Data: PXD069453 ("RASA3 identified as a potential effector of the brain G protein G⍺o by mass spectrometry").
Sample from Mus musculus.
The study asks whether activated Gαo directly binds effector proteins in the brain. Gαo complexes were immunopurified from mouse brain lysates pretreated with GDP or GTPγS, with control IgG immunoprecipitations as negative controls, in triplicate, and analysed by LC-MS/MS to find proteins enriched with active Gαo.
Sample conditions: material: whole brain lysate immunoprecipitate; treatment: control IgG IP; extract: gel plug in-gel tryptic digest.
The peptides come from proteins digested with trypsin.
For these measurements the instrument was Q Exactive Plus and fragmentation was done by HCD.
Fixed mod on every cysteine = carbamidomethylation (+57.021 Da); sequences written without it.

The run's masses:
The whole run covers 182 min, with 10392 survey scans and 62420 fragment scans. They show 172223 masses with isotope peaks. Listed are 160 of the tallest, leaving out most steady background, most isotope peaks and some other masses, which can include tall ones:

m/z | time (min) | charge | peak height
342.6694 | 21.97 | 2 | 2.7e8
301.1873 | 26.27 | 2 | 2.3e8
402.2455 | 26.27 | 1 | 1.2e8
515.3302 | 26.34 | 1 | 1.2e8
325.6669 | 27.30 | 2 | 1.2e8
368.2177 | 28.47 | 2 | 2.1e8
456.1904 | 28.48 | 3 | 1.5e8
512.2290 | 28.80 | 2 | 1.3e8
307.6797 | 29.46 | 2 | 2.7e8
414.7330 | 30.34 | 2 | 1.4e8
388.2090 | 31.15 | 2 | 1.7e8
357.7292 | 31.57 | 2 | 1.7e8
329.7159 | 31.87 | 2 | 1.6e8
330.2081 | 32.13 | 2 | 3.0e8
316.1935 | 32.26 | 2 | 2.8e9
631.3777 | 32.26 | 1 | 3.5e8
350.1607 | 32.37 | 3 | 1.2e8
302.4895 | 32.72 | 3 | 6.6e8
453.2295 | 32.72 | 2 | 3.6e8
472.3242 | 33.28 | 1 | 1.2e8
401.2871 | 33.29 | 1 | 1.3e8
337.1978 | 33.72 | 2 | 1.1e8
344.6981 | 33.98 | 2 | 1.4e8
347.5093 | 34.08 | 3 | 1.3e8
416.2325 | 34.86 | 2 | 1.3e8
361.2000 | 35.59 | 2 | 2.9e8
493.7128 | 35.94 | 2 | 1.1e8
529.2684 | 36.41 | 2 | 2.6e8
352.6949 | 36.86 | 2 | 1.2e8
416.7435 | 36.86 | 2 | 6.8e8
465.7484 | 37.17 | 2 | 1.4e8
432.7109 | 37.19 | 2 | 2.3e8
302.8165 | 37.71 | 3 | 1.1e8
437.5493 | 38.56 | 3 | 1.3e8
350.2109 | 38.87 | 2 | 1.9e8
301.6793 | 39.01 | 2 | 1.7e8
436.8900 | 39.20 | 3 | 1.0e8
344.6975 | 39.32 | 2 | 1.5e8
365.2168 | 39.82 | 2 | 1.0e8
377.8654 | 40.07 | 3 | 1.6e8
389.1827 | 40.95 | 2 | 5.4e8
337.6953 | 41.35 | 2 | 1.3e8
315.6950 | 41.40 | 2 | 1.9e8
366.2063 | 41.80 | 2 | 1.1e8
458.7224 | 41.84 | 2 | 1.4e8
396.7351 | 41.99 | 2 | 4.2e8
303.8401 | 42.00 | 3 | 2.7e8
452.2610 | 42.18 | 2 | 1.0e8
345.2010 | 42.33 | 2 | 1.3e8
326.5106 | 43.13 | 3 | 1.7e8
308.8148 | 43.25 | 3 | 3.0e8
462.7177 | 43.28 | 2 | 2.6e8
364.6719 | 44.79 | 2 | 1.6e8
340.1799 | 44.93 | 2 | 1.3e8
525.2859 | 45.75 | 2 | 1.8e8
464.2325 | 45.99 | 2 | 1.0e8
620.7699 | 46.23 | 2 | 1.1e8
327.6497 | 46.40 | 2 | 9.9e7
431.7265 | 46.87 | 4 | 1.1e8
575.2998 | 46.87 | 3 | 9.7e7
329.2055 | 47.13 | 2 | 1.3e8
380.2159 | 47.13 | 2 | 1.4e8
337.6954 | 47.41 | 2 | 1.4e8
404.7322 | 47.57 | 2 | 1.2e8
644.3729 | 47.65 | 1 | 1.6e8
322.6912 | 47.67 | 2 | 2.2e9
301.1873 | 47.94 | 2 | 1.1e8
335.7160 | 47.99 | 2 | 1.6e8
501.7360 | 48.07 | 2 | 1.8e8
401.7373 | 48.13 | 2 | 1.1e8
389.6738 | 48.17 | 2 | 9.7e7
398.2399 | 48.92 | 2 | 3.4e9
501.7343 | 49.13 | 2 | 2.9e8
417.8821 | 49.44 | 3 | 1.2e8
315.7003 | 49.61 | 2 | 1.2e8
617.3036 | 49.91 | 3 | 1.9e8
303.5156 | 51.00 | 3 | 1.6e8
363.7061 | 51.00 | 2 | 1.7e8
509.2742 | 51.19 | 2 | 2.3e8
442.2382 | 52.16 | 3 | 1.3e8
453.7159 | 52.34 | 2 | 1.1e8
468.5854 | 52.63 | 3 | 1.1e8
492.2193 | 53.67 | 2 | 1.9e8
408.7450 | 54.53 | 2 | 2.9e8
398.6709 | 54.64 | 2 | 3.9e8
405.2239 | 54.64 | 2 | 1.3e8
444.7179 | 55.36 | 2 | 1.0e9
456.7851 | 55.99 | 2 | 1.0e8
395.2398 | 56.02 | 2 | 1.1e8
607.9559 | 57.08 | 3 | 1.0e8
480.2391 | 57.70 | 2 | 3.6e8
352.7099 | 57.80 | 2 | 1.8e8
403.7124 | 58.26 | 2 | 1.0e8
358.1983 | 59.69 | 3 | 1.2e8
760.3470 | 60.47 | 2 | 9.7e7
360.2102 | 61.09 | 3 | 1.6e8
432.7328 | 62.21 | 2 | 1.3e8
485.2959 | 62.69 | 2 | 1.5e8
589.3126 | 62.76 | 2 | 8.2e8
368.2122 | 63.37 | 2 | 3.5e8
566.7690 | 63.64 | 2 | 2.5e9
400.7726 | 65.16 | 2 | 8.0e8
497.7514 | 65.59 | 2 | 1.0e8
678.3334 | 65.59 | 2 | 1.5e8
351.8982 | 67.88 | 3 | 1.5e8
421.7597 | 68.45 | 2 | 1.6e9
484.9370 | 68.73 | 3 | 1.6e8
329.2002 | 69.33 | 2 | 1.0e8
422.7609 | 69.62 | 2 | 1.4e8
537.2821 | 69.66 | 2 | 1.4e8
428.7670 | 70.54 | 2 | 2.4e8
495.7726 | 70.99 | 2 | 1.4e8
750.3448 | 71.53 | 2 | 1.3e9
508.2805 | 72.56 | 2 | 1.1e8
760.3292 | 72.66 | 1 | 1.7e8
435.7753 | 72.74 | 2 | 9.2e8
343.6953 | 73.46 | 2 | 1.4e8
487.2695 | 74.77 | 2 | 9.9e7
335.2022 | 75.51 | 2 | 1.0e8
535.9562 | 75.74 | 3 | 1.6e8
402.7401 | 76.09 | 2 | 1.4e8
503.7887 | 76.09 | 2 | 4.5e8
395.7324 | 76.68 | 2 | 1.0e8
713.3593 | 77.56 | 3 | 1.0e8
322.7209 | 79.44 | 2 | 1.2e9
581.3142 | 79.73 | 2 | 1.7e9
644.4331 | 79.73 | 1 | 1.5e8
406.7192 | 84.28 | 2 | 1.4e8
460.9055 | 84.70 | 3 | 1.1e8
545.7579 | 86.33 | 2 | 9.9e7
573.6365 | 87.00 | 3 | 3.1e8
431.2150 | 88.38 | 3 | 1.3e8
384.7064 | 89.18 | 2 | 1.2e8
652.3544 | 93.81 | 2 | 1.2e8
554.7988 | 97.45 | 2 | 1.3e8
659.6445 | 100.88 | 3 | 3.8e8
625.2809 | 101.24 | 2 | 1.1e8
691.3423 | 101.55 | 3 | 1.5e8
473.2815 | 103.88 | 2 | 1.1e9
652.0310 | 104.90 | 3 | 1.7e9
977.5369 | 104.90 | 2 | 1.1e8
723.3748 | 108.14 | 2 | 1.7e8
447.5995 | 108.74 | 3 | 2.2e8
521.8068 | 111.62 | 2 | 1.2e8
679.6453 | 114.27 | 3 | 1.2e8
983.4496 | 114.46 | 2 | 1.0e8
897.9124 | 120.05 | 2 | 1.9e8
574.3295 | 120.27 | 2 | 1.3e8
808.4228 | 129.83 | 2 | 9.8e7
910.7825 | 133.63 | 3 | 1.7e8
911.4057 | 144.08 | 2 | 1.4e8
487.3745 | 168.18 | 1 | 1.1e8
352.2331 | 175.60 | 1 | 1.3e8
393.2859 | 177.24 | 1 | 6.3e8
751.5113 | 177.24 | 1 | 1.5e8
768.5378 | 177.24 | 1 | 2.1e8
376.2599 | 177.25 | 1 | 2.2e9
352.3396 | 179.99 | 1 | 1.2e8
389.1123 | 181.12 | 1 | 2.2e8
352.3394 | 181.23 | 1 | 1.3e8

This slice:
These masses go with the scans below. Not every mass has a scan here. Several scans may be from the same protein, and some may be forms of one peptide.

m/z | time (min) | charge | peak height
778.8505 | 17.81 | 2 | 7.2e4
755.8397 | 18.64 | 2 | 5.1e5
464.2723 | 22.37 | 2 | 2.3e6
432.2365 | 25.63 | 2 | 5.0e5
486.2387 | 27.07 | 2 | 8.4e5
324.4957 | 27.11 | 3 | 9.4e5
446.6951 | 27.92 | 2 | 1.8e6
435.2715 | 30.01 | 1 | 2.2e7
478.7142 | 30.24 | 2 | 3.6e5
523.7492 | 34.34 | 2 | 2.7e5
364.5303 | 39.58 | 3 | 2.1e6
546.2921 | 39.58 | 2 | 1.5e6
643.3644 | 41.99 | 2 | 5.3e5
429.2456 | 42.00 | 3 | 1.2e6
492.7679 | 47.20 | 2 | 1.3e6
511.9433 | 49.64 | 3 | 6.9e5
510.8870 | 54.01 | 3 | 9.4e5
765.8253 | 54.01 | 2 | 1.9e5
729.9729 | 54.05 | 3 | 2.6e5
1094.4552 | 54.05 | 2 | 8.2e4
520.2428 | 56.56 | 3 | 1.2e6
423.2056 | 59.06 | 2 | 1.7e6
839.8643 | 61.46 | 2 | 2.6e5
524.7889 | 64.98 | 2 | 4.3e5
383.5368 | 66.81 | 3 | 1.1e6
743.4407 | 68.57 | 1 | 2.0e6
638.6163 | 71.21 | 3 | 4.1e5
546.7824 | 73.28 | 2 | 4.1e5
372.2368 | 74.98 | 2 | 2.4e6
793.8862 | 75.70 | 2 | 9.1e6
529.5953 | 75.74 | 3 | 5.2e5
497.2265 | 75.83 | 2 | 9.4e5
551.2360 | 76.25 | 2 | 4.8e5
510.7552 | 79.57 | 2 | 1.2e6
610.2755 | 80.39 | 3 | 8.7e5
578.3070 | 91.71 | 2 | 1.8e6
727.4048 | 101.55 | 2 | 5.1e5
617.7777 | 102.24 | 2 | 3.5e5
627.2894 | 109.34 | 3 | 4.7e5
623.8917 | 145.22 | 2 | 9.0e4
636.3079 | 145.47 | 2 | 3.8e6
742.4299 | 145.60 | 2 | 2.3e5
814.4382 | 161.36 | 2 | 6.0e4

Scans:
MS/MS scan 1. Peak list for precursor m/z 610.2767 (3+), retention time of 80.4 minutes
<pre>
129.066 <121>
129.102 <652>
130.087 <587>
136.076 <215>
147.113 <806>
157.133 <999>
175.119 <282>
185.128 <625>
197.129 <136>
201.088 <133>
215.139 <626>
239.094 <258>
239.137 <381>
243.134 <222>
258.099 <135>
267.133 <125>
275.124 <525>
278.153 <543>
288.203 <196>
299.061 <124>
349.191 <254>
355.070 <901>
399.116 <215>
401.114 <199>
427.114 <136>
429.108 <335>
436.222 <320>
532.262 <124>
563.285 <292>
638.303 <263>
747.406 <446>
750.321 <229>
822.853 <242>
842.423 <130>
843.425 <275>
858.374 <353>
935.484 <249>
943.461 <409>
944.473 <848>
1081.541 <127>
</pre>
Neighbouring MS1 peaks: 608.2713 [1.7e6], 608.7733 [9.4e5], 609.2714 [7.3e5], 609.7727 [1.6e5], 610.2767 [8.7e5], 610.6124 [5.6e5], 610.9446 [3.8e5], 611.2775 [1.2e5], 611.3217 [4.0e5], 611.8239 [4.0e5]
Ranking:
- LAEQAERYDDMASAMK	0.85
Protein: 14-3-3 protein eta (Ywhah, P68510)
Assignments:
y1 147.11
y2 278.15
y3 349.19
y4 436.22
y6 638.30
y14^2 822.85
y15^2 858.37
b2 185.13
y1-H2O 129.10
y1-NH3 130.09
b8-H2O 943.46
a2 157.13
immonium Y 136.08

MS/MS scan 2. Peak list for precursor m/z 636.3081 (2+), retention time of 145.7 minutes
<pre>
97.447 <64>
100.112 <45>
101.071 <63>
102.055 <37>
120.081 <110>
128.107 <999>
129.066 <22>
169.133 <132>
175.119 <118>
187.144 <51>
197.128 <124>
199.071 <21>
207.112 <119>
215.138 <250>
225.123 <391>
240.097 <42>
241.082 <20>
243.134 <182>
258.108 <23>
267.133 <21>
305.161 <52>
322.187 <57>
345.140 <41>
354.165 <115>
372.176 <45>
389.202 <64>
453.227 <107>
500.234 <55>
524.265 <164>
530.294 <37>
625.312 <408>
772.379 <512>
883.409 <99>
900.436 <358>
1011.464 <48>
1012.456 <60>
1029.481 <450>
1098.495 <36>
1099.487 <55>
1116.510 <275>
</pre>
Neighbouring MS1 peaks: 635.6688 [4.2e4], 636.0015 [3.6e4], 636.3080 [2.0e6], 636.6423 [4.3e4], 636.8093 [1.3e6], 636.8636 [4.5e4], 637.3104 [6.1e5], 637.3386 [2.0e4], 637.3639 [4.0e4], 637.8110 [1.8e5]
Ranking: unknown

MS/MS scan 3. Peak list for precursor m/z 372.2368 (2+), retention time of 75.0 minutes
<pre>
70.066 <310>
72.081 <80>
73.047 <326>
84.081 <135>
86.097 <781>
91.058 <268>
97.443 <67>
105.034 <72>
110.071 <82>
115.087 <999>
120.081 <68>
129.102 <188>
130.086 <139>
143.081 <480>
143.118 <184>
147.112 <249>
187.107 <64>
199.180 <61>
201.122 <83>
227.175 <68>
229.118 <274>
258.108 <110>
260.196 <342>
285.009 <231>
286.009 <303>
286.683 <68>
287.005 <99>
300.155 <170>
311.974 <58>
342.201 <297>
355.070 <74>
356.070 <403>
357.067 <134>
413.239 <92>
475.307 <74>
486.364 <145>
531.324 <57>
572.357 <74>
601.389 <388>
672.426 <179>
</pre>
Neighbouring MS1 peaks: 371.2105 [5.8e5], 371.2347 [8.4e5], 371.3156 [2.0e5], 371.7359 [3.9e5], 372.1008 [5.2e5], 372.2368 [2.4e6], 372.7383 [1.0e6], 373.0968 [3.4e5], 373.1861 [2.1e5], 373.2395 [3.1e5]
Ranking:
- AADLLLK	0.80
Protein: Methylmalonic aciduria type A homolog, mitochondrial (Mmaa, Q8C7H1), if the peptide is right
Assignments:
y1 147.11
y2 260.20
y4 486.36
y5 601.39
y6 672.43
b2 143.08
b3 258.11
y1-H2O 129.10
y1-NH3 130.09
a2 115.09
internal LL-CO 199.18
internal DL-CO 201.12
internal LL 227.18
internal DL 229.12
internal ADL 300.16
internal DLL 342.20
internal ADLL 413.24
immonium K-NH3 84.08
immonium L/I 86.10

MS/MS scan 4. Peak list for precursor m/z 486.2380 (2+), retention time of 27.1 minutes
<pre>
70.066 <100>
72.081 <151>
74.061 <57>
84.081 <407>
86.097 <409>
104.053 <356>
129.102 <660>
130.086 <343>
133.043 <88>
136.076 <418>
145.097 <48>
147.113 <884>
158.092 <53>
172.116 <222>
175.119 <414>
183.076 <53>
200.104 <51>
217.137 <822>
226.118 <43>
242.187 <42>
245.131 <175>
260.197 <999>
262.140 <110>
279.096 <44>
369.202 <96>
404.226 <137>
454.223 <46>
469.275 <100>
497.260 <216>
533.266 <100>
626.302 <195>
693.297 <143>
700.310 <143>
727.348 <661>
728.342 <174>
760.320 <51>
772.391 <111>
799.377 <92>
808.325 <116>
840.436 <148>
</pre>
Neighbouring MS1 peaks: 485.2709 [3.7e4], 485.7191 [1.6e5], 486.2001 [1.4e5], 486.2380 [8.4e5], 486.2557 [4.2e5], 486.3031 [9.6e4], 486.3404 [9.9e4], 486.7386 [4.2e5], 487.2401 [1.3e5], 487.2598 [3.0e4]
Ranking:
- MLTEQGHR	0.99
Protein: Methylmalonic aciduria type A homolog, mitochondrial (Mmaa, Q8C7H1)
Assignments:
y1 175.12
y3 369.20
y4 497.26
y5 626.30
y6 727.35
y7 840.44
b2 245.13
y1-NH3 158.09
a2 217.14
immonium T 74.06
immonium L/I 86.10
immonium M 104.05

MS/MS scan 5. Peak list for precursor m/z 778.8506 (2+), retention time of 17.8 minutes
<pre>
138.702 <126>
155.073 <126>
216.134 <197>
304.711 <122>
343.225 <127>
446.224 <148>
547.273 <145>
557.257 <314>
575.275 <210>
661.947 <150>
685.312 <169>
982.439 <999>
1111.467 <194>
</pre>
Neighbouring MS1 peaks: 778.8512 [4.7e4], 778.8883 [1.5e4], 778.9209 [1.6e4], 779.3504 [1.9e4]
Ranking:
- ETSKEPAEGGDGSHR	0.60
Protein: Synaptic vesicle membrane protein VAT-1 homolog-like (Vat1l, Q80TB8), if the peptide is right
Assignments:
y7 685.31
y10 982.44
y11 1111.47
b4 446.22
b5 575.28
b5-H2O 557.26
a5 547.27
internal SK 216.13

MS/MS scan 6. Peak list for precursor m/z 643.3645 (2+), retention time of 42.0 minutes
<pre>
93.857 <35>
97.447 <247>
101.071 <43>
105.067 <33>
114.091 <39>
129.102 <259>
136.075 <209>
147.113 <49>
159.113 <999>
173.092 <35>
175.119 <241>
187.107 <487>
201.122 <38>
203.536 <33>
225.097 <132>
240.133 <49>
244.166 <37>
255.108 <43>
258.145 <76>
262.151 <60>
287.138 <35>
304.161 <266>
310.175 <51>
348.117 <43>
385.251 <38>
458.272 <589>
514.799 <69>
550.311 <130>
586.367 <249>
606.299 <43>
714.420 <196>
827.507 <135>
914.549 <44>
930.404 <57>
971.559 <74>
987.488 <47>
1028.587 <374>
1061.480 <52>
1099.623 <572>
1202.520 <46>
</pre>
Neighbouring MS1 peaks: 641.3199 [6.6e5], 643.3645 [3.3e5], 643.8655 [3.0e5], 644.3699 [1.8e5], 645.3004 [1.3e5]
Ranking:
- SVAGGSLQKPVSR	0.99
Protein: Proline rich 36 (Prr36, E9PV26)
Assignments:
y1 175.12
y2 262.15
y4 458.27
y5 586.37
y6 714.42
y7 827.51
y8 914.55
y9 971.56
y10 1028.59
y10^2 514.80
y11 1099.62
y11^2 550.31
b2 187.11
b3 258.15
b3-H2O 240.13
a2 159.11
internal SL 201.12
immonium Q 101.07

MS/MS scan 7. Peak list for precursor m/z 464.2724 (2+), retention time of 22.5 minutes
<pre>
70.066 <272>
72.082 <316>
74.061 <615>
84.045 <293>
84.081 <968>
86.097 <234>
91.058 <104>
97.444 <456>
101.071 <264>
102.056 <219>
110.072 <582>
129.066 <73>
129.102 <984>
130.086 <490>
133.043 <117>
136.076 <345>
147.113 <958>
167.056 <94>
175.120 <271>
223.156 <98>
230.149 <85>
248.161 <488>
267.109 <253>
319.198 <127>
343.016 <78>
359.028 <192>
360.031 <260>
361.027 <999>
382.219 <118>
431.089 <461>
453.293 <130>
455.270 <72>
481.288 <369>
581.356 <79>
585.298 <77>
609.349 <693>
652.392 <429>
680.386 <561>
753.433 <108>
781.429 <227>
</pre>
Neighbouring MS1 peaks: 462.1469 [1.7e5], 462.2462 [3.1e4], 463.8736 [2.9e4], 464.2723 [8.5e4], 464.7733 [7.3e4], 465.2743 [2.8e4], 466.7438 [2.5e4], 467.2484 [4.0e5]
Ranking:
- RGPAVQATK	0.99
Protein: Unconventional myosin-VI (Myo6, Q64331)
Assignments:
y1 147.11
y2 248.16
y3 319.20
b4 382.22
b5 481.29
b6 609.35
b7 680.39
b8 781.43
y1-H2O 129.10
y1-NH3 130.09
y2-H2O 230.15
y8-H2O 753.43
a5 453.29
a6 581.36
a7 652.39
precursor-H2O^2 455.27
immonium P 70.07
immonium V 72.08
immonium T 74.06
immonium Q-NH3 84.05
immonium K-NH3 84.08
immonium Q 101.07

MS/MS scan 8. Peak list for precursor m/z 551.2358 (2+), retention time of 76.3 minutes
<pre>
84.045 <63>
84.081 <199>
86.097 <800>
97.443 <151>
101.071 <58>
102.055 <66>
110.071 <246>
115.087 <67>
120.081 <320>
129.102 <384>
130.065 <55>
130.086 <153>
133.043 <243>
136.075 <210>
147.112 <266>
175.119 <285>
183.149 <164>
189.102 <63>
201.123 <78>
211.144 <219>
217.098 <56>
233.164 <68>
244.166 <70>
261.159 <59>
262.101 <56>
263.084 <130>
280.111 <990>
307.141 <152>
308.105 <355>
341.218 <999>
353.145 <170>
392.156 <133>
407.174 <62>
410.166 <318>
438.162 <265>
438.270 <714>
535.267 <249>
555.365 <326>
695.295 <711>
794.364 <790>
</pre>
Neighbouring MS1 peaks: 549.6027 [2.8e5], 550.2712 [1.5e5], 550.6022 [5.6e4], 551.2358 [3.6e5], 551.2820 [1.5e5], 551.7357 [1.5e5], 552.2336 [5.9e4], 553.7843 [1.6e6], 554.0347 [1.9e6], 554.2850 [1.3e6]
Ranking:
- CFVCSLCR	0.98
Protein: Actin-binding LIM protein 3 (Ablim3, Q69ZX8)
Assignments:
y1 175.12
y4 535.27
y5 695.30
y6 794.36
b2 308.11
b3 407.17
a1 133.04
a2 280.11
internal SL 201.12
immonium L/I 86.10
immonium F 120.08

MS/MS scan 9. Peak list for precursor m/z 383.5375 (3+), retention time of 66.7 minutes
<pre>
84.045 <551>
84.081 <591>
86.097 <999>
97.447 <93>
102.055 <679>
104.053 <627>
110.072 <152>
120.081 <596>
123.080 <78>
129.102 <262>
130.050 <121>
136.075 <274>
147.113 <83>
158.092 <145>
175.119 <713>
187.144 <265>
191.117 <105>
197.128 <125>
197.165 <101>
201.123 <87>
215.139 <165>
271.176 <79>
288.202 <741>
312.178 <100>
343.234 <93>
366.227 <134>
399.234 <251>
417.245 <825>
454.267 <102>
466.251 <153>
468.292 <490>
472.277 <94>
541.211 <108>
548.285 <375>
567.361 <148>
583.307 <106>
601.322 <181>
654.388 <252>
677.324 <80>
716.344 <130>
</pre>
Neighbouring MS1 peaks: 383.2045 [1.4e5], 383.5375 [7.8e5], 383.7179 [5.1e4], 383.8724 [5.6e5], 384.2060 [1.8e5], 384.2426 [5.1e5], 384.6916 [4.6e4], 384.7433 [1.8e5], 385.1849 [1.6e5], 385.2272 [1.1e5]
Ranking:
- KTLEEMELR	0.99
Protein: ELKS/Rab6-interacting/CAST family member 1 (Erc1, Q99MI1) (or a close relative)
Assignments:
y1 175.12
y2 288.20
y3 417.25
y4 548.29
y5 677.32
b3 343.23
b4 472.28
b5 601.32
y1-NH3 158.09
y2-NH3 271.18
y3-H2O 399.23
b4-H2O 454.27
b5-H2O 583.31
internal TL-CO 187.14
internal TL-H2O 197.13
internal TL 215.14
immonium E-H2O 84.05
immonium K-NH3 84.08
immonium L/I 86.10
immonium E 102.06
immonium M 104.05

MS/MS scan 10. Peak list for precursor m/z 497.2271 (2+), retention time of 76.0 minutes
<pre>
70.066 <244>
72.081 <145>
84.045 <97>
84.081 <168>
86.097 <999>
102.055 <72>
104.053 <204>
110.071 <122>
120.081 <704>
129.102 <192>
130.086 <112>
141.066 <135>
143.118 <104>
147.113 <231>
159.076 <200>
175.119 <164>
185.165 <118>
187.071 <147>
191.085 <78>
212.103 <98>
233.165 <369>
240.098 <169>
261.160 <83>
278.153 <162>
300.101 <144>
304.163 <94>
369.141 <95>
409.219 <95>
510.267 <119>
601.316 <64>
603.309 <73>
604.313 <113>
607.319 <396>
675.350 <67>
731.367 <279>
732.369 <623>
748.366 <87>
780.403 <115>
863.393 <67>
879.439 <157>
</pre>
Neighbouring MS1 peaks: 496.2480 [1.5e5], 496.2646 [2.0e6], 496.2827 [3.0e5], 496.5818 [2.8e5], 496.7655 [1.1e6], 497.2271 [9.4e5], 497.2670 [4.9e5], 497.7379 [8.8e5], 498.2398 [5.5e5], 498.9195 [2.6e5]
Ranking:
- [-17.0265]-QGMSPTFSR	0.99
Protein: Actin-binding LIM protein 3 (Ablim3, Q69ZX8)
Assignments:
y1 175.12
y3 409.22
y4 510.27
y5 607.32
y5^2 304.16
b3 300.10
a1 84.05
a2 141.07
immonium P 70.07
immonium M 104.05
immonium F 120.08

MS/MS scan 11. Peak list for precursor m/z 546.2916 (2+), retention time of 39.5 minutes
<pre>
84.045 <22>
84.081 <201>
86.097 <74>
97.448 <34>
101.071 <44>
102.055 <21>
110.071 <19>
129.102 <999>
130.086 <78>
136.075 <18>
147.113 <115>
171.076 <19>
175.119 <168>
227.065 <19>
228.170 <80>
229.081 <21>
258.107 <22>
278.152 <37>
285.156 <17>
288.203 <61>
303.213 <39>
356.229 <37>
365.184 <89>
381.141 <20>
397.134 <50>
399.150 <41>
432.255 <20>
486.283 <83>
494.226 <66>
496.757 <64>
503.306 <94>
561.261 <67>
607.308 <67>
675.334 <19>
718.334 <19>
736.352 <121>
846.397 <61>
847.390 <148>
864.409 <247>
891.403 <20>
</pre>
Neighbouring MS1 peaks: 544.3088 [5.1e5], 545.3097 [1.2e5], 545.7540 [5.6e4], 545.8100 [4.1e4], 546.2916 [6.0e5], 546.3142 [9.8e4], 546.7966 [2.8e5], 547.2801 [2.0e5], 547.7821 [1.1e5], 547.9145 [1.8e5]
Ranking:
- VKQELESMK	0.99
Protein: ELKS/Rab6-interacting/CAST family member 1 (Erc1, Q99MI1)
Assignments:
y1 147.11
y2 278.15
y3 365.18
y4 494.23
y5 607.31
y6 736.35
y7 864.41
y8^2 496.76
b2 228.17
b3 356.23
y1-H2O 129.10
y1-NH3 130.09
y7-H2O 846.40
y7-NH3 847.39
immonium E-H2O 84.05
immonium K-NH3 84.08
immonium L/I 86.10
immonium Q 101.07
immonium E 102.06

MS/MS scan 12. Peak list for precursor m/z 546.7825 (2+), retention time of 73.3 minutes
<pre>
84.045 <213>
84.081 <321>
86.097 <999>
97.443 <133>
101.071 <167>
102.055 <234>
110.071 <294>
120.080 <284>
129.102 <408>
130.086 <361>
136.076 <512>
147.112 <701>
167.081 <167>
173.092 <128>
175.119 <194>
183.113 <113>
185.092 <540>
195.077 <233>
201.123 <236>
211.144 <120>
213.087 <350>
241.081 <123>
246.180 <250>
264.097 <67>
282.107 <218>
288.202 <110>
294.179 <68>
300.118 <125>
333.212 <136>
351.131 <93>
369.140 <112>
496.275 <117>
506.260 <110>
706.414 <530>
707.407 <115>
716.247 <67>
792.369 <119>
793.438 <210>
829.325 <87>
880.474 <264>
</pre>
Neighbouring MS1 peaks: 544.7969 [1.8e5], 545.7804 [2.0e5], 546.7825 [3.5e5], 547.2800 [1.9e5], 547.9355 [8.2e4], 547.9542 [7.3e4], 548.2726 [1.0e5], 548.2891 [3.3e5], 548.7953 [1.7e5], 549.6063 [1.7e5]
Ranking:
- DPSSPLYSVK	0.99
Protein: ATP-dependent RNA helicase DDX19A (Ddx19a, Q61655) (or a close relative)
Assignments:
y1 147.11
y2 246.18
y3 333.21
y4 496.28
y6 706.41
y7 793.44
y8 880.47
b2 213.09
b3 300.12
y1-H2O 129.10
y1-NH3 130.09
b2-H2O 195.08
b3-H2O 282.11
b4-H2O 369.14
a2 185.09
internal PL 211.14
immonium K-NH3 84.08
immonium L/I 86.10
immonium Y 136.08

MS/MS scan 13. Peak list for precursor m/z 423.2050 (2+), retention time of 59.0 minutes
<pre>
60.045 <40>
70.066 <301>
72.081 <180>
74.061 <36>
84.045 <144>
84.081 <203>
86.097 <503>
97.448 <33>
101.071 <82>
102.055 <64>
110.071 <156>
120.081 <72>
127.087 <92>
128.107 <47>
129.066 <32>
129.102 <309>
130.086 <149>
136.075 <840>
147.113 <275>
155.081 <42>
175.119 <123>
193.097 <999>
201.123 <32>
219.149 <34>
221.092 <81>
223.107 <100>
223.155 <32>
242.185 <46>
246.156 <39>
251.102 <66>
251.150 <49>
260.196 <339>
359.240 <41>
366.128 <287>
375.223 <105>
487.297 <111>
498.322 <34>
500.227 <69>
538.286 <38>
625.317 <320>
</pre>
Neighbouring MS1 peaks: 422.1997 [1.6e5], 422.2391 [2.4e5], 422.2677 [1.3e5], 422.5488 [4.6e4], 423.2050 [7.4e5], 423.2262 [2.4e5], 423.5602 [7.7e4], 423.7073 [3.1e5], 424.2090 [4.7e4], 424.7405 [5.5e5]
Ranking:
- GYSYDLK	0.99
Protein: Proteasome subunit beta type-5 (Psmb5, O55234)
Assignments:
y1 147.11
y2 260.20
y3 375.22
y4 538.29
y5 625.32
b2 221.09
y1-H2O 129.10
y1-NH3 130.09
y2-H2O 242.19
a2 193.10
internal YS-CO 223.11
internal YS 251.10
internal SYD 366.13
immonium S 60.05
immonium K-NH3 84.08
immonium L/I 86.10
immonium Y 136.08

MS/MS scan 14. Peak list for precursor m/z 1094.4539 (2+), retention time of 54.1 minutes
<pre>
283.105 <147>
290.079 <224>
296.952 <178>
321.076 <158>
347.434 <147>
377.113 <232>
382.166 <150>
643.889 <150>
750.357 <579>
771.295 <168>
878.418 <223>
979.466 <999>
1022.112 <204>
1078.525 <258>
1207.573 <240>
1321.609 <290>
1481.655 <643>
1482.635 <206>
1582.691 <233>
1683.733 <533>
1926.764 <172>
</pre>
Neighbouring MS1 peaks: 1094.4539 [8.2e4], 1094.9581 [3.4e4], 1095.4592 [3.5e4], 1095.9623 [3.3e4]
Ranking:
- CESQTTCNEVTQSSCIQR	0.99
Protein: Isoform 6 of Ankyrin-2 (Ank2, Q8C8R3-6)
Assignments:
y6 750.36
y7 878.42
y8 979.47
y9 1078.53
y10 1207.57
y11 1321.61
y12 1481.66
y13 1582.69
y14 1683.73
b2 290.08
b3 377.11

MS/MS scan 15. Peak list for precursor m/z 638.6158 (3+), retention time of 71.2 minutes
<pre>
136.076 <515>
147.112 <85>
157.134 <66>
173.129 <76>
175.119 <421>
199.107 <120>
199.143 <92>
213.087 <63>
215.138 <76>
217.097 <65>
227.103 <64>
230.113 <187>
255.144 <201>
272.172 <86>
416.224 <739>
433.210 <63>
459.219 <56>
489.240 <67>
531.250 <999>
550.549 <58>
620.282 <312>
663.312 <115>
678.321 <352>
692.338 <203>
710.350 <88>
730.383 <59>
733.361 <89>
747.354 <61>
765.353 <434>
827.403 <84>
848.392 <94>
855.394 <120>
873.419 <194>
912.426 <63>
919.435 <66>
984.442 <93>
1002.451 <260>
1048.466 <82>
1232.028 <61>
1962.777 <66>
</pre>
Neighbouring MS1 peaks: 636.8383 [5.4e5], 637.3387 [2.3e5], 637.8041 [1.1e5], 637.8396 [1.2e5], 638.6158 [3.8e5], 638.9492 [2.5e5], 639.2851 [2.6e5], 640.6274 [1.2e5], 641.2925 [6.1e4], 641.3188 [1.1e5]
Ranking:
- EALHTTGYEM[+15.9949]SFN[+0.9840]GSPR	0.99
Protein: Actin-binding LIM protein 3 (Ablim3, Q69ZX8)
Assignments:
y1 175.12
y2 272.17
y4 416.22
y5 531.25
y6 678.32
y7 765.35
b7 710.35
b8 873.42
b9 1002.45
y2-NH3 255.14
y7-H2O 747.35
y8-CH4SO 848.39
b7-H2O 692.34
b8-H2O 855.39
b9-H2O 984.44
immonium Y 136.08

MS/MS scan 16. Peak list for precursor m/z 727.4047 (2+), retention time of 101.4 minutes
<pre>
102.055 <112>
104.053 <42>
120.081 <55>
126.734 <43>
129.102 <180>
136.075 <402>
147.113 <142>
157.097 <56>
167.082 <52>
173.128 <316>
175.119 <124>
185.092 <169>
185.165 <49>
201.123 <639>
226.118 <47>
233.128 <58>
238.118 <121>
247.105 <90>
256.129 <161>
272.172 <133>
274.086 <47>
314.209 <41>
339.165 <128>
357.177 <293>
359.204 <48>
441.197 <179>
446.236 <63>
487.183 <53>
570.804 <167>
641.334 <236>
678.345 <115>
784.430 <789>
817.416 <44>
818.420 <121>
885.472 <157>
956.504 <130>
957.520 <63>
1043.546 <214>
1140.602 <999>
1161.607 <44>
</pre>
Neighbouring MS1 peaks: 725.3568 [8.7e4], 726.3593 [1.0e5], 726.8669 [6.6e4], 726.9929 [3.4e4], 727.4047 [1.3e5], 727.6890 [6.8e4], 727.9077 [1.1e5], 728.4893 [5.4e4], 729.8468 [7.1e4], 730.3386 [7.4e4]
Ranking:
- SLIPSATPQLSPSR	0.99
Protein: Proline rich 36 (Prr36, E9PV26)
Assignments:
y1 175.12
y3 359.20
y4 446.24
y7 784.43
y8 885.47
y10 1043.55
y11 1140.60
y11^2 570.80
b2 201.12
b3 314.21
a2 173.13
internal PS-CO 157.10
internal PS-H2O 167.08
internal PS 185.09
internal PQ 226.12
internal PSA-H2O 238.12
internal PSA 256.13
internal PSAT 357.18

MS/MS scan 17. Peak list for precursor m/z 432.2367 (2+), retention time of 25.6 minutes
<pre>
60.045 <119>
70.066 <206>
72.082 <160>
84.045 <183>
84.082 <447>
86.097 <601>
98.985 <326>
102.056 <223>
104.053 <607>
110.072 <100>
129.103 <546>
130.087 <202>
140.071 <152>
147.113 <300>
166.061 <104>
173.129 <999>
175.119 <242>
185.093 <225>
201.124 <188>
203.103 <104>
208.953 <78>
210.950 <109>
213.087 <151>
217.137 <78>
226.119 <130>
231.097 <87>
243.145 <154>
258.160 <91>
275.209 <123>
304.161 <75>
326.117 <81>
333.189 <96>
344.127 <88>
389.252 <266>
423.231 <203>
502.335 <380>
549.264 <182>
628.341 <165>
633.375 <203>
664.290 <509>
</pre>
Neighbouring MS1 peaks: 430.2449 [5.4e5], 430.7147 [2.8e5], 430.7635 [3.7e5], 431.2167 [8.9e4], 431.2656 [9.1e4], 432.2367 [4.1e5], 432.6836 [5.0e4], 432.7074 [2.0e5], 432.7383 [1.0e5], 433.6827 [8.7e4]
Ranking:
- ETMLNKK	0.90
Protein: ELKS/Rab6-interacting/CAST family member 1 (Erc1, Q99MI1)
Assignments:
y1 147.11
y2 275.21
y3 389.25
y4 502.34
y5 633.38
b2 231.10
y1-H2O 129.10
y1-NH3 130.09
b2-H2O 213.09
b3-H2O 344.13
a1 102.06
a2 203.10
precursor-H2O^2 423.23
immonium E-H2O 84.05
immonium K-NH3 84.08
immonium L/I 86.10
immonium M 104.05

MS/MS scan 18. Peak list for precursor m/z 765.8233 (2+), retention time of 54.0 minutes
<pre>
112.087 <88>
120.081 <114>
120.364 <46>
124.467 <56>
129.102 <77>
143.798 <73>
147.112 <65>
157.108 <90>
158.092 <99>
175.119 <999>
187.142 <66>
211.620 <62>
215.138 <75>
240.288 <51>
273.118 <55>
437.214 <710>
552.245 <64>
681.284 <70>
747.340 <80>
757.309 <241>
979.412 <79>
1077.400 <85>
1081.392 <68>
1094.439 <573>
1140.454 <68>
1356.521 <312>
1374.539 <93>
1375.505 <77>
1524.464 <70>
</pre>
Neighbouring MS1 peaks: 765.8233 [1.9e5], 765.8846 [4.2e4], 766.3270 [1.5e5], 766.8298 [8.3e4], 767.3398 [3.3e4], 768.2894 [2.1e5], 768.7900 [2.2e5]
Ranking:
- RFSSGGEEEDFDR	0.99
Protein: Actin-binding LIM protein 3 (Ablim3, Q69ZX8)
Assignments:
y1 175.12
y3 437.21
y4 552.25
y5 681.28
y10 1140.45
y12 1374.54
b9 979.41
b10 1094.44
b12 1356.52
y1-H2O 157.11
y1-NH3 158.09
y2-NH3 273.12
b10-NH3 1077.40
precursor-NH3^2 757.31
immonium R-NH3 112.09
immonium F 120.08

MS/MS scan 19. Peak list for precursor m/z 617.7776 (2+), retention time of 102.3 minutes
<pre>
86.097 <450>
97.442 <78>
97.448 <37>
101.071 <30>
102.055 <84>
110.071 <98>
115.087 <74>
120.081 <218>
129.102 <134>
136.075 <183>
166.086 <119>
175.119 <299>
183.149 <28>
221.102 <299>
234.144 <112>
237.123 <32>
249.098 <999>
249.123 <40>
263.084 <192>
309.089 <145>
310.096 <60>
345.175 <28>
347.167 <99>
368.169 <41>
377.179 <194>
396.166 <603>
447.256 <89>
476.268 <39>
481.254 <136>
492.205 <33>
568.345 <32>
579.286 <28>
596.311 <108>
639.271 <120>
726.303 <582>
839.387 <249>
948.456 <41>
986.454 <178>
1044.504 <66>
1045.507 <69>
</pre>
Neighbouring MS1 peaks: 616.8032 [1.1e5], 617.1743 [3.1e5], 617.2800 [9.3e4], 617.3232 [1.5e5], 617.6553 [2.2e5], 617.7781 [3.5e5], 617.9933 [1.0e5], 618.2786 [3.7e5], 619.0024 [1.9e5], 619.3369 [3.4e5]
Ranking:
- [-17.0265]-QHFISFDSDR	0.99
Protein: Sorcin (Sri, Q6P069)
Assignments:
y1 175.12
y3 377.18
y4 492.21
y5 639.27
y6 726.30
y7 839.39
y8 986.45
b2 249.10
b3 396.17
a2 221.10
a3 368.17
immonium L/I 86.10
immonium Q 101.07
immonium H 110.07
immonium F 120.08

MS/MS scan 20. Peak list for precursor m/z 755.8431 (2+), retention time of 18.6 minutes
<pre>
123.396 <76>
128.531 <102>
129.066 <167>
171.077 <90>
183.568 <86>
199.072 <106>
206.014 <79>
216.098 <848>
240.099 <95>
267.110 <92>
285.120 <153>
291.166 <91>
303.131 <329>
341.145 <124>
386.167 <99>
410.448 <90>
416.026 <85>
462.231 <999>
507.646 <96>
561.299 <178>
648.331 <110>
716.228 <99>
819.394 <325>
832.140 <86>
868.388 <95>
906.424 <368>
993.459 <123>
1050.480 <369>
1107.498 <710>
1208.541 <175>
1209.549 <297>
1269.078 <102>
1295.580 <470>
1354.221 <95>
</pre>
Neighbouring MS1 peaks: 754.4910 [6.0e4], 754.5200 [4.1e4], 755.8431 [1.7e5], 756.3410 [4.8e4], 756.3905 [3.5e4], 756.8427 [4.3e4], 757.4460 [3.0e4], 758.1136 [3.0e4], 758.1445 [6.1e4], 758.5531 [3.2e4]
Ranking:
- TNSTGGSSGNSVGGGSGK	0.99
Protein: ELKS/Rab6-interacting/CAST family member 1 (Erc1, Q99MI1)
Assignments:
y3 291.17
y6 462.23
y7 561.30
y8 648.33
y10 819.39
y11 906.42
y12 993.46
y13 1050.48
y14 1107.50
y15 1208.54
y16 1295.58
b2 216.10
b3 303.13
b2-NH3 199.07
b3-H2O 285.12
b4-H2O 386.17

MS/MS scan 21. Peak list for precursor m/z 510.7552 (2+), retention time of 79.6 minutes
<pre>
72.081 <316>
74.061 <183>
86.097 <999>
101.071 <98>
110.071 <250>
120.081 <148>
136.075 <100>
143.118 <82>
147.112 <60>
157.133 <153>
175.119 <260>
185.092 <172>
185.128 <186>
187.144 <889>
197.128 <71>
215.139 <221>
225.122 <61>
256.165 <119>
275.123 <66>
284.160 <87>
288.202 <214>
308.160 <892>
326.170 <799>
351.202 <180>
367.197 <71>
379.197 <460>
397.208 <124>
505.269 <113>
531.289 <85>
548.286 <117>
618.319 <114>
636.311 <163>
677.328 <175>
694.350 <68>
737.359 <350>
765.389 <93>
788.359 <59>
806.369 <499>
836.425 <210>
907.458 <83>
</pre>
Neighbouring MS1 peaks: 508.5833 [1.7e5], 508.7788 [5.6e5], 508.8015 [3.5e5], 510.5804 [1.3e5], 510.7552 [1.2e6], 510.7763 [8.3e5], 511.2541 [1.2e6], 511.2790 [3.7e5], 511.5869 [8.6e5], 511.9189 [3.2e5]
Relative to scan 9, this peptide measures about 128.09 Da lighter. Recurring here: that scan's y1, y2, y4 and y5. Moved by the same mass: that scan's b3 to 215.14 (b2 here).
Ranking:
- TLEEMELR	0.99
Protein: ELKS/Rab6-interacting/CAST family member 1 (Erc1, Q99MI1) (or a close relative)
Assignments:
y1 175.12
y2 288.20
y4 548.29
y5 677.33
y6 806.37
b2 215.14
y6-H2O 788.36
b2-H2O 197.13
b3-H2O 326.17
a1 74.06
a2 187.14
immonium L/I 86.10
Further peaks fit a co-eluting peptide: IAAFLQSDR, charge 2, m/z 510.78; its peaks: b2 185.13, b3 256.17, y5 618.32, y6 765.39, y7 836.43, y8 907.46

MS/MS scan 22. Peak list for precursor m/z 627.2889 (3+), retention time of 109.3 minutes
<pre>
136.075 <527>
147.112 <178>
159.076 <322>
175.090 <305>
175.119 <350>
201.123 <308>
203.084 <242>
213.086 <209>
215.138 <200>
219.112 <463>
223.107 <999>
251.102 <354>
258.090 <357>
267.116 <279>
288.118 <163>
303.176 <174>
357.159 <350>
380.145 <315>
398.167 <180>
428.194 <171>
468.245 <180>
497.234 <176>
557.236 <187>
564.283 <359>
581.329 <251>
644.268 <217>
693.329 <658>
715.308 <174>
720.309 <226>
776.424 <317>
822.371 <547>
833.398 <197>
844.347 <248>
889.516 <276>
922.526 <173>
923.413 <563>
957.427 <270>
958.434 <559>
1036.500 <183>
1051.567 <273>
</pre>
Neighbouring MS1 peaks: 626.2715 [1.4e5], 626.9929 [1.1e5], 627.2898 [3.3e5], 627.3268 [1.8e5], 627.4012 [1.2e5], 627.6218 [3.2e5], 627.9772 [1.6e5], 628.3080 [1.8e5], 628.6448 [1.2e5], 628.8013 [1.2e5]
Ranking:
- TGEPCVAELTEENFQR	0.99
Protein: ELKS/Rab6-interacting/CAST family member 1 (Erc1, Q99MI1)
Assignments:
y1 175.12
y2 303.18
y4 564.28
y5 693.33
y6 822.37
y7 923.41
y8 1036.50
b2 159.08
b3 288.12
b6 644.27
b7 715.31
b8 844.35
b9 957.43
internal PCV 357.16
internal PCVA 428.19
internal PCVAE 557.24

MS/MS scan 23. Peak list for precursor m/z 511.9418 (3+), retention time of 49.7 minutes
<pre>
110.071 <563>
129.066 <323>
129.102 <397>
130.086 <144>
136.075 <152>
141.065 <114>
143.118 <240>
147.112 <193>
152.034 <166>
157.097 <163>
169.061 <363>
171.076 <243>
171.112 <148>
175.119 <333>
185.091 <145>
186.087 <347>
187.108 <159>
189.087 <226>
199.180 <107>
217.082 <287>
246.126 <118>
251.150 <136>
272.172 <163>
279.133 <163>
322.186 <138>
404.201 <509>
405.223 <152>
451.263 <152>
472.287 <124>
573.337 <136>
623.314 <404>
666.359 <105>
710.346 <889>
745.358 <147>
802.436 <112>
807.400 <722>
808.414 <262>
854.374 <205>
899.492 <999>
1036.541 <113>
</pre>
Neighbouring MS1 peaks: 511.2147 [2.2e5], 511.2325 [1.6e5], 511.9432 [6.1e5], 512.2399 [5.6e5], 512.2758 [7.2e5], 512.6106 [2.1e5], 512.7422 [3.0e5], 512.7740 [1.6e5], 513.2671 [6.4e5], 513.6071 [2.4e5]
Ranking:
- GQQALHPTQTTVPR	0.99
Protein: Proline rich 36 (Prr36, E9PV26)
Assignments:
y1 175.12
y2 272.17
y4 472.29
y5 573.34
y7 802.44
y8 899.49
y9 1036.54
b2 186.09
y12-NH3^2 666.36
b2-NH3 169.06
b12-NH3^2 623.31
internal ALH 322.19
immonium H 110.07

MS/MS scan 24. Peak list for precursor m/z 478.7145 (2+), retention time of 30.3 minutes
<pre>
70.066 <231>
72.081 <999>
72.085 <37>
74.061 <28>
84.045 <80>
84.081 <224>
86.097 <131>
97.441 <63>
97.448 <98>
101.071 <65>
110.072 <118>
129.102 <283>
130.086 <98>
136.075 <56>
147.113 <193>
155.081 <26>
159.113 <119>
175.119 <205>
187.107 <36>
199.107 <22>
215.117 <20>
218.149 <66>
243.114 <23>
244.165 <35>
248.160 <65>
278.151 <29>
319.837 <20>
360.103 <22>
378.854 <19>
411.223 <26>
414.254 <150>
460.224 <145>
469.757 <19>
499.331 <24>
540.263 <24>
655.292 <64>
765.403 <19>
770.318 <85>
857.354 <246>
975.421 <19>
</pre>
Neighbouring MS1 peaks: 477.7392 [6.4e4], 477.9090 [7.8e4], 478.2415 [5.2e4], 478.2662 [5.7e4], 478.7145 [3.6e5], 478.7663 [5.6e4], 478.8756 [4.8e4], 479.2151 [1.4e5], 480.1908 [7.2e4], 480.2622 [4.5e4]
Ranking:
- VSDDEYTK	0.99
Protein: cGMP-dependent 3',5'-cyclic phosphodiesterase (Pde2a, Q922S4)
Assignments:
y1 147.11
y2 248.16
y3 411.22
y4 540.26
y5 655.29
y6 770.32
y7 857.35
b2 187.11
y1-H2O 129.10
y1-NH3 130.09
a2 159.11
internal DDE 360.10
immonium V 72.08
immonium T 74.06
immonium E-H2O 84.05
immonium K-NH3 84.08
immonium Y 136.08

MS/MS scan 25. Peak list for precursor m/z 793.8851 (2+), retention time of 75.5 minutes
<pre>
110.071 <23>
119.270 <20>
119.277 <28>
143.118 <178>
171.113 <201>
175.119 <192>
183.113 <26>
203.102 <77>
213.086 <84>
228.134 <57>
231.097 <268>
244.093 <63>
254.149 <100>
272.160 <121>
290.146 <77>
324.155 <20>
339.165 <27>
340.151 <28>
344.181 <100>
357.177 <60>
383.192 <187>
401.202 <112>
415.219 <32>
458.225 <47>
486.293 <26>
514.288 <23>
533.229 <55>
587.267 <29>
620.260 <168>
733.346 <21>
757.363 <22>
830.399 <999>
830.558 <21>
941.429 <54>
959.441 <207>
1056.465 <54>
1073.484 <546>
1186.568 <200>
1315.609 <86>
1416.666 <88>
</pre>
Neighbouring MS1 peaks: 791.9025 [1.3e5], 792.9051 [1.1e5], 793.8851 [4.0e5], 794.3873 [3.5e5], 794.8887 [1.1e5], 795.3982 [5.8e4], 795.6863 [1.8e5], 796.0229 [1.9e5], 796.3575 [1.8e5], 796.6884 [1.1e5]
Ranking:
- AVTELNEPLSNEDR	0.99
Protein: 14-3-3 protein eta (Ywhah, P68510)
Assignments:
y1 175.12
y2 290.15
y4 533.23
y5 620.26
y6 733.35
y7 830.40
y8 959.44
y9 1073.48
y10 1186.57
y11 1315.61
y12 1416.67
b2 171.11
b3 272.16
b4 401.20
b5 514.29
y8-H2O 941.43
y9-NH3 1056.47
b3-H2O 254.15
b4-H2O 383.19
a2 143.12
a5 486.29
internal TE-CO 203.10
internal TE-H2O 213.09
internal LN 228.13
internal TE 231.10
internal NE 244.09
internal ELN-H2O 339.17
internal TEL 344.18
internal ELN 357.18
internal TELN 458.23

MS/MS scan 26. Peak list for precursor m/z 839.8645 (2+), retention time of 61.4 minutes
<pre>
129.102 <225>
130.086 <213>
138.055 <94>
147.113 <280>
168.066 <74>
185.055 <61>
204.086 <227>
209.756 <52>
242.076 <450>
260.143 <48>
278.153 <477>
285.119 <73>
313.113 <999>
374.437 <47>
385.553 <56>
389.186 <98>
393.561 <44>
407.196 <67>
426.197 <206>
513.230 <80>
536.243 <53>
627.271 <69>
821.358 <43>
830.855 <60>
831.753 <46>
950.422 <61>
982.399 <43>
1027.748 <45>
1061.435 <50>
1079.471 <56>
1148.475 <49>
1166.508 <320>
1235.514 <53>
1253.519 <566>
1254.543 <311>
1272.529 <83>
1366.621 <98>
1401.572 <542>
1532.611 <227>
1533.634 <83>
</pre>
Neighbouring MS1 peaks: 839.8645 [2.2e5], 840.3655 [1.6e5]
Ranking:
- SN[-17.0265]GALSSEEREEEMK	0.75
Protein: ELKS/Rab6-interacting/CAST family member 1 (Erc1, Q99MI1), if the peptide is right
Assignments:
y1 147.11
y2 278.15
y3 407.20
y4 536.24
y7 950.42
y8 1079.47
y9 1166.51
y10 1253.52
y10^2 627.27
y11 1366.62
b2 185.06
b3 242.08
b4 313.11
b5 426.20
b6 513.23
b12 1272.53
b13 1401.57
b14 1532.61
y1-H2O 129.10
y1-NH3 130.09
y2-H2O 260.14
y3-H2O 389.19
y9-H2O 1148.48
y10-H2O 1235.51
a4 285.12
precursor-H2O^2 830.86

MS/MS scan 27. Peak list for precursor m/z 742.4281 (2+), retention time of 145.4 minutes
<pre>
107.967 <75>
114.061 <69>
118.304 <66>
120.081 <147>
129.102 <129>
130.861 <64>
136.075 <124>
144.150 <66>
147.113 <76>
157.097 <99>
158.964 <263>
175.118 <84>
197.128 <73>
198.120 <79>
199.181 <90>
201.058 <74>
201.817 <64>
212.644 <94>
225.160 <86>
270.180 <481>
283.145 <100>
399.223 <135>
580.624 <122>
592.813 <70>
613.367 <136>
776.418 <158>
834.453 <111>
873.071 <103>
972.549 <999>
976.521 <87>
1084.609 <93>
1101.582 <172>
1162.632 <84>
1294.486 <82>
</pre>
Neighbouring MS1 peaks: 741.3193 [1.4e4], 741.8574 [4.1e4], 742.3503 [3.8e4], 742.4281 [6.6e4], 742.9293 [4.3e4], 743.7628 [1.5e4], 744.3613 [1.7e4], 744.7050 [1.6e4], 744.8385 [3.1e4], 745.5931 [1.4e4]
Ranking:
- GVLIEPVYPDIIR	0.99
Protein: Serine/threonine-protein phosphatase 2A 56 kDa regulatory subunit beta isoform (Ppp2r5b, Q6PD28)
Assignments:
y1 175.12
y5 613.37
y6 776.42
y8 972.55
y9 1101.58
b2 157.10
b3 270.18
a2 129.10
internal PV 197.13
immonium Y 136.08

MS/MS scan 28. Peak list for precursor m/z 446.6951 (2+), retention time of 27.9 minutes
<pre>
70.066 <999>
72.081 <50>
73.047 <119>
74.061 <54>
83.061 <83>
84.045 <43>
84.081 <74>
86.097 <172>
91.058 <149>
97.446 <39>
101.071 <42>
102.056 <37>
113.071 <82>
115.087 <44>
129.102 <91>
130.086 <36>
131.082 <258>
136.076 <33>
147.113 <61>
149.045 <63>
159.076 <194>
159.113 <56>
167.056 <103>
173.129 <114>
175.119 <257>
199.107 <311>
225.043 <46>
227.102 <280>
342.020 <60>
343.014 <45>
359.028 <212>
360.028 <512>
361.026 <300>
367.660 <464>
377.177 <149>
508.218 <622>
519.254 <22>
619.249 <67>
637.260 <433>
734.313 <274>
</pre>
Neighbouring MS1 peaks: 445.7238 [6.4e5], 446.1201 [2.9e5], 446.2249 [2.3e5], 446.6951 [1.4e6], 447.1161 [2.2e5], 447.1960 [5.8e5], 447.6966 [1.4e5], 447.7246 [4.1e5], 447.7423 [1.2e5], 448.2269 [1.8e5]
Ranking:
- ASPEMSDR	0.99
Protein: ELKS/Rab6-interacting/CAST family member 1 (Erc1, Q99MI1)
Assignments:
y1 175.12
y3 377.18
y4 508.22
y5 637.26
y6 734.31
y6^2 367.66
b2 159.08
y5-H2O 619.25
a2 131.08
internal PE-CO 199.11
internal PE 227.10
immonium P 70.07
immonium E-H2O 84.05
immonium E 102.06

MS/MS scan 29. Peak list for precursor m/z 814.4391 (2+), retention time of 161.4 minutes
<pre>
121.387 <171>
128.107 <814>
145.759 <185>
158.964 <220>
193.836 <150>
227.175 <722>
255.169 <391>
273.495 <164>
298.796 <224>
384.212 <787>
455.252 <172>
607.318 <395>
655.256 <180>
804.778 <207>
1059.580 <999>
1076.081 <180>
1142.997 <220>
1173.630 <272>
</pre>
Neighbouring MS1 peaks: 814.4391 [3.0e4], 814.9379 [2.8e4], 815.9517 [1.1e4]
Ranking:
- [+42.0106]-IVEANPLLEAFGNAK	0.40
Protein: Unconventional myosin-VI (Myo6, Q64331), if the peptide is right
Assignments:
y6 607.32
y10 1059.58
y11 1173.63
b2 255.17
b3 384.21
b4 455.25
a1 128.11
a2 227.18

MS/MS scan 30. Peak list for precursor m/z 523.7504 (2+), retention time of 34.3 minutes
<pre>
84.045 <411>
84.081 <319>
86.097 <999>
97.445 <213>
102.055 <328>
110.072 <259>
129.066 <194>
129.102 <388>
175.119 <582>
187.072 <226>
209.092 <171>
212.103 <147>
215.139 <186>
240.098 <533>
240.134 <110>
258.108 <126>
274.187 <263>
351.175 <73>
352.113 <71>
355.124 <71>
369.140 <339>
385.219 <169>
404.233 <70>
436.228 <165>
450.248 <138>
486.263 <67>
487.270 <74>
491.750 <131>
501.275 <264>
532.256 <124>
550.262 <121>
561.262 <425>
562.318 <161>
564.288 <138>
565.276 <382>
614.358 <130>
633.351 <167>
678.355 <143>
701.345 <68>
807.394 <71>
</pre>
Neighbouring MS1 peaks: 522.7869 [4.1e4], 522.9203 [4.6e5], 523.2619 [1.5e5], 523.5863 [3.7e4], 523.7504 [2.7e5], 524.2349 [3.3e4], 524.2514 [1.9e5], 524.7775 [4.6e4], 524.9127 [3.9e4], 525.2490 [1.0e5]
Ranking:
- [-17.0265]-QQEIDM[+15.9949]KR	0.99
Protein: Unconventional myosin-VI (Myo6, Q64331)
Assignments:
y1 175.12
y3 450.25
y4 565.28
y5 678.36
y6 807.39
b2 240.10
b3 369.14
y4-CH4SO 501.28
y5-CH4SO 614.36
b3-NH3 352.11
a1 84.05
a2 212.10
precursor-CH4SO^2 491.75
internal QE 258.11
immonium K-NH3 84.08
immonium L/I 86.10
immonium E 102.06

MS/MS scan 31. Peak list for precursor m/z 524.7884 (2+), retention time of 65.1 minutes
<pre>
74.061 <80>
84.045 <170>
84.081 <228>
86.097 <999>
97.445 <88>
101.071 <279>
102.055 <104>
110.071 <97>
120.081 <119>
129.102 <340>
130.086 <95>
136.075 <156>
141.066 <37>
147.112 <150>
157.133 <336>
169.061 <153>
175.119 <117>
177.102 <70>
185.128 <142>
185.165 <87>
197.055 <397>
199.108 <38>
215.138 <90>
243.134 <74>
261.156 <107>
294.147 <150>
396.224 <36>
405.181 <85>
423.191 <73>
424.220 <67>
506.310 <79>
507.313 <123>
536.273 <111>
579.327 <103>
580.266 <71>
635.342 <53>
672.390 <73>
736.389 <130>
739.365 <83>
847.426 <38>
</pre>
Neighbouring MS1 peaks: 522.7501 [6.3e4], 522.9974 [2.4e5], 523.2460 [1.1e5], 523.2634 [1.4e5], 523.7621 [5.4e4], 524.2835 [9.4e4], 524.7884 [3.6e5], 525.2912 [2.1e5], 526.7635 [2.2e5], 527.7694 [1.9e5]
Ranking:
- ALQTVIEM[+15.9949]K	0.99
Protein: ELKS/Rab6-interacting/CAST family member 1 (Erc1, Q99MI1) (or a close relative)
Assignments:
y1 147.11
y2 294.15
y3 423.19
y4 536.27
y5 635.34
y6 736.39
b2 185.13
y1-H2O 129.10
y1-NH3 130.09
y3-H2O 405.18
y6-CH4SO 672.39
y7-NH3 847.43
b4-H2O 396.22
a2 157.13
internal IE-CO 215.14
internal IE 243.13
immonium T 74.06
immonium E-H2O 84.05
immonium K-NH3 84.08
immonium L/I 86.10
immonium Q 101.07
immonium E 102.06

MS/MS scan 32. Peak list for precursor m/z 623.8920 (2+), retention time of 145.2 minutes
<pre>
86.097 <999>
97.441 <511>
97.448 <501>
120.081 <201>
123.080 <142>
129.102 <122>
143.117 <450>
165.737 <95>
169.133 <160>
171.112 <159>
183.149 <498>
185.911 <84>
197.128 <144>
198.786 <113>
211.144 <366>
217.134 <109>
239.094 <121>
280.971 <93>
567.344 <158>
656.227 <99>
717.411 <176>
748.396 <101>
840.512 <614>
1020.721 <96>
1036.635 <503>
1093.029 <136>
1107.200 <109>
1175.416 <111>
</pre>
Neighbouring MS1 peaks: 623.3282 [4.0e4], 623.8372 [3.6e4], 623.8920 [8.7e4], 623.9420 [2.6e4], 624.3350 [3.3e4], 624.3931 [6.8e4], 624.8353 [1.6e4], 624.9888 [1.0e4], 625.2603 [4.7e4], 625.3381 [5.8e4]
Ranking:
- LPPVPLLQLEK	0.90
Protein: Tripartite motif-containing protein 67 (Trim67, Q505D9)
Assignments:
y7 840.51
y9 1036.64
y10^2 567.34
b2 211.14
y1-H2O 129.10
a2 183.15
internal PV-CO 169.13
internal PV 197.13
immonium L/I 86.10

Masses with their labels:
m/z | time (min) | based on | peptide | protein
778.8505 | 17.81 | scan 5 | ETSKEPAEGGDGSHR (uncertain) | Vat1l, if the peptide is right
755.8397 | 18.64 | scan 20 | TNSTGGSSGNSVGGGSGK | Erc1
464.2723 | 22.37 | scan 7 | RGPAVQATK | Myo6
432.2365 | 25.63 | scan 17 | ETMLNKK | Erc1
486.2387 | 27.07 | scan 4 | MLTEQGHR | Mmaa
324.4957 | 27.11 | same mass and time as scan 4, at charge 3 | MLTEQGHR | Mmaa
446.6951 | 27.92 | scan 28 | ASPEMSDR | Erc1
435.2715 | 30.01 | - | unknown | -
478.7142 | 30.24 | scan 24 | VSDDEYTK | Pde2a
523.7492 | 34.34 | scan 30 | [-17.0265]-QQEIDM[+15.9949]KR | Myo6
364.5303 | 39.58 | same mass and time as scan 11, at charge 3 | VKQELESMK | Erc1
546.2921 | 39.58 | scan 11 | VKQELESMK | Erc1
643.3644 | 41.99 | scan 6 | SVAGGSLQKPVSR | Prr36
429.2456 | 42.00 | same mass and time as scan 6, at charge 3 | SVAGGSLQKPVSR | Prr36
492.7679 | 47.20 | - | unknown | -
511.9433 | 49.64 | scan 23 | GQQALHPTQTTVPR | Prr36
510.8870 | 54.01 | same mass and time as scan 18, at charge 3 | RFSSGGEEEDFDR | Ablim3
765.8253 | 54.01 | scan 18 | RFSSGGEEEDFDR | Ablim3
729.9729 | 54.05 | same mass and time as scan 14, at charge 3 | CESQTTCNEVTQSSCIQR | Ank2
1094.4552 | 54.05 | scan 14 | CESQTTCNEVTQSSCIQR | Ank2
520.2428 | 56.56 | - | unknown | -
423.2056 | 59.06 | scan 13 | GYSYDLK | Psmb5
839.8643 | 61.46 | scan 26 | SN[-17.0265]GALSSEEREEEMK (uncertain) | Erc1, if the peptide is right
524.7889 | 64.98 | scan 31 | ALQTVIEM[+15.9949]K | Erc1 (or a close relative)
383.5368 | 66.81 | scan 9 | KTLEEMELR | Erc1 (or a close relative)
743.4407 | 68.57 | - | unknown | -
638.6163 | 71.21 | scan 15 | EALHTTGYEM[+15.9949]SFN[+0.9840]GSPR | Ablim3
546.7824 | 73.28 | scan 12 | DPSSPLYSVK | Ddx19a (or a close relative)
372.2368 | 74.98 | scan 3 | AADLLLK (uncertain) | Mmaa, if the peptide is right
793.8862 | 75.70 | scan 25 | AVTELNEPLSNEDR | Ywhah
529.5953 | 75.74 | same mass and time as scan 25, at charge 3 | AVTELNEPLSNEDR | Ywhah
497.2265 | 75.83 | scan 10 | [-17.0265]-QGMSPTFSR | Ablim3
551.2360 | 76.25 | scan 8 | CFVCSLCR | Ablim3
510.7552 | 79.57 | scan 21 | TLEEMELR | Erc1 (or a close relative)
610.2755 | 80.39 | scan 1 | LAEQAERYDDMASAMK | Ywhah
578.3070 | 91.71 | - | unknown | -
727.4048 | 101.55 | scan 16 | SLIPSATPQLSPSR | Prr36
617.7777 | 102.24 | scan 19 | [-17.0265]-QHFISFDSDR | Sri
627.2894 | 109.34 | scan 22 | TGEPCVAELTEENFQR | Erc1
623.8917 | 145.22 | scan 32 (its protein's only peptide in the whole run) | LPPVPLLQLEK | Trim67 (rests on one peptide)
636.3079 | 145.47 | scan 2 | unknown | -
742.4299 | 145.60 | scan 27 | GVLIEPVYPDIIR | Ppp2r5b
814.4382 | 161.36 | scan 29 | [+42.0106]-IVEANPLLEAFGNAK (only a guess) | Myo6, if the peptide is right

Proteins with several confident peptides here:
- Scans 1 and 25: 2 peptides of 14-3-3 protein eta (Ywhah, P68510). These scans cover residues 13-42 of its 246 residues.
- Scans 6, 16 and 23: 3 peptides of Proline rich 36 (Prr36, E9PV26). These scans cover residues 265-291 and 313-326 of its 1098 residues.
- Scans 7 and 30: 2 peptides of Unconventional myosin-VI (Myo6, Q64331). These scans cover residues 1036-1044 and 1136-1143 of its 1262 residues. Scan 29 may belong here too.
- Scans 8, 10, 15 and 18: 4 peptides of Actin-binding LIM protein 3 (Ablim3, Q69ZX8). These scans cover residues 105-112, 385-393, 500-512 and 552-568 of its 682 residues.
- Scans 9, 11, 17, 20, 21, 22, 28 and 31: 8 peptides of ELKS/Rab6-interacting/CAST family member 1 (Erc1, Q99MI1). These scans cover residues 35-52, 254-269, 286-294, 379-387, 535-541, 729-736 and 888-896 of its 1120 residues. 3 of the peptides could also come from a close relative. Scan 26 may belong here too.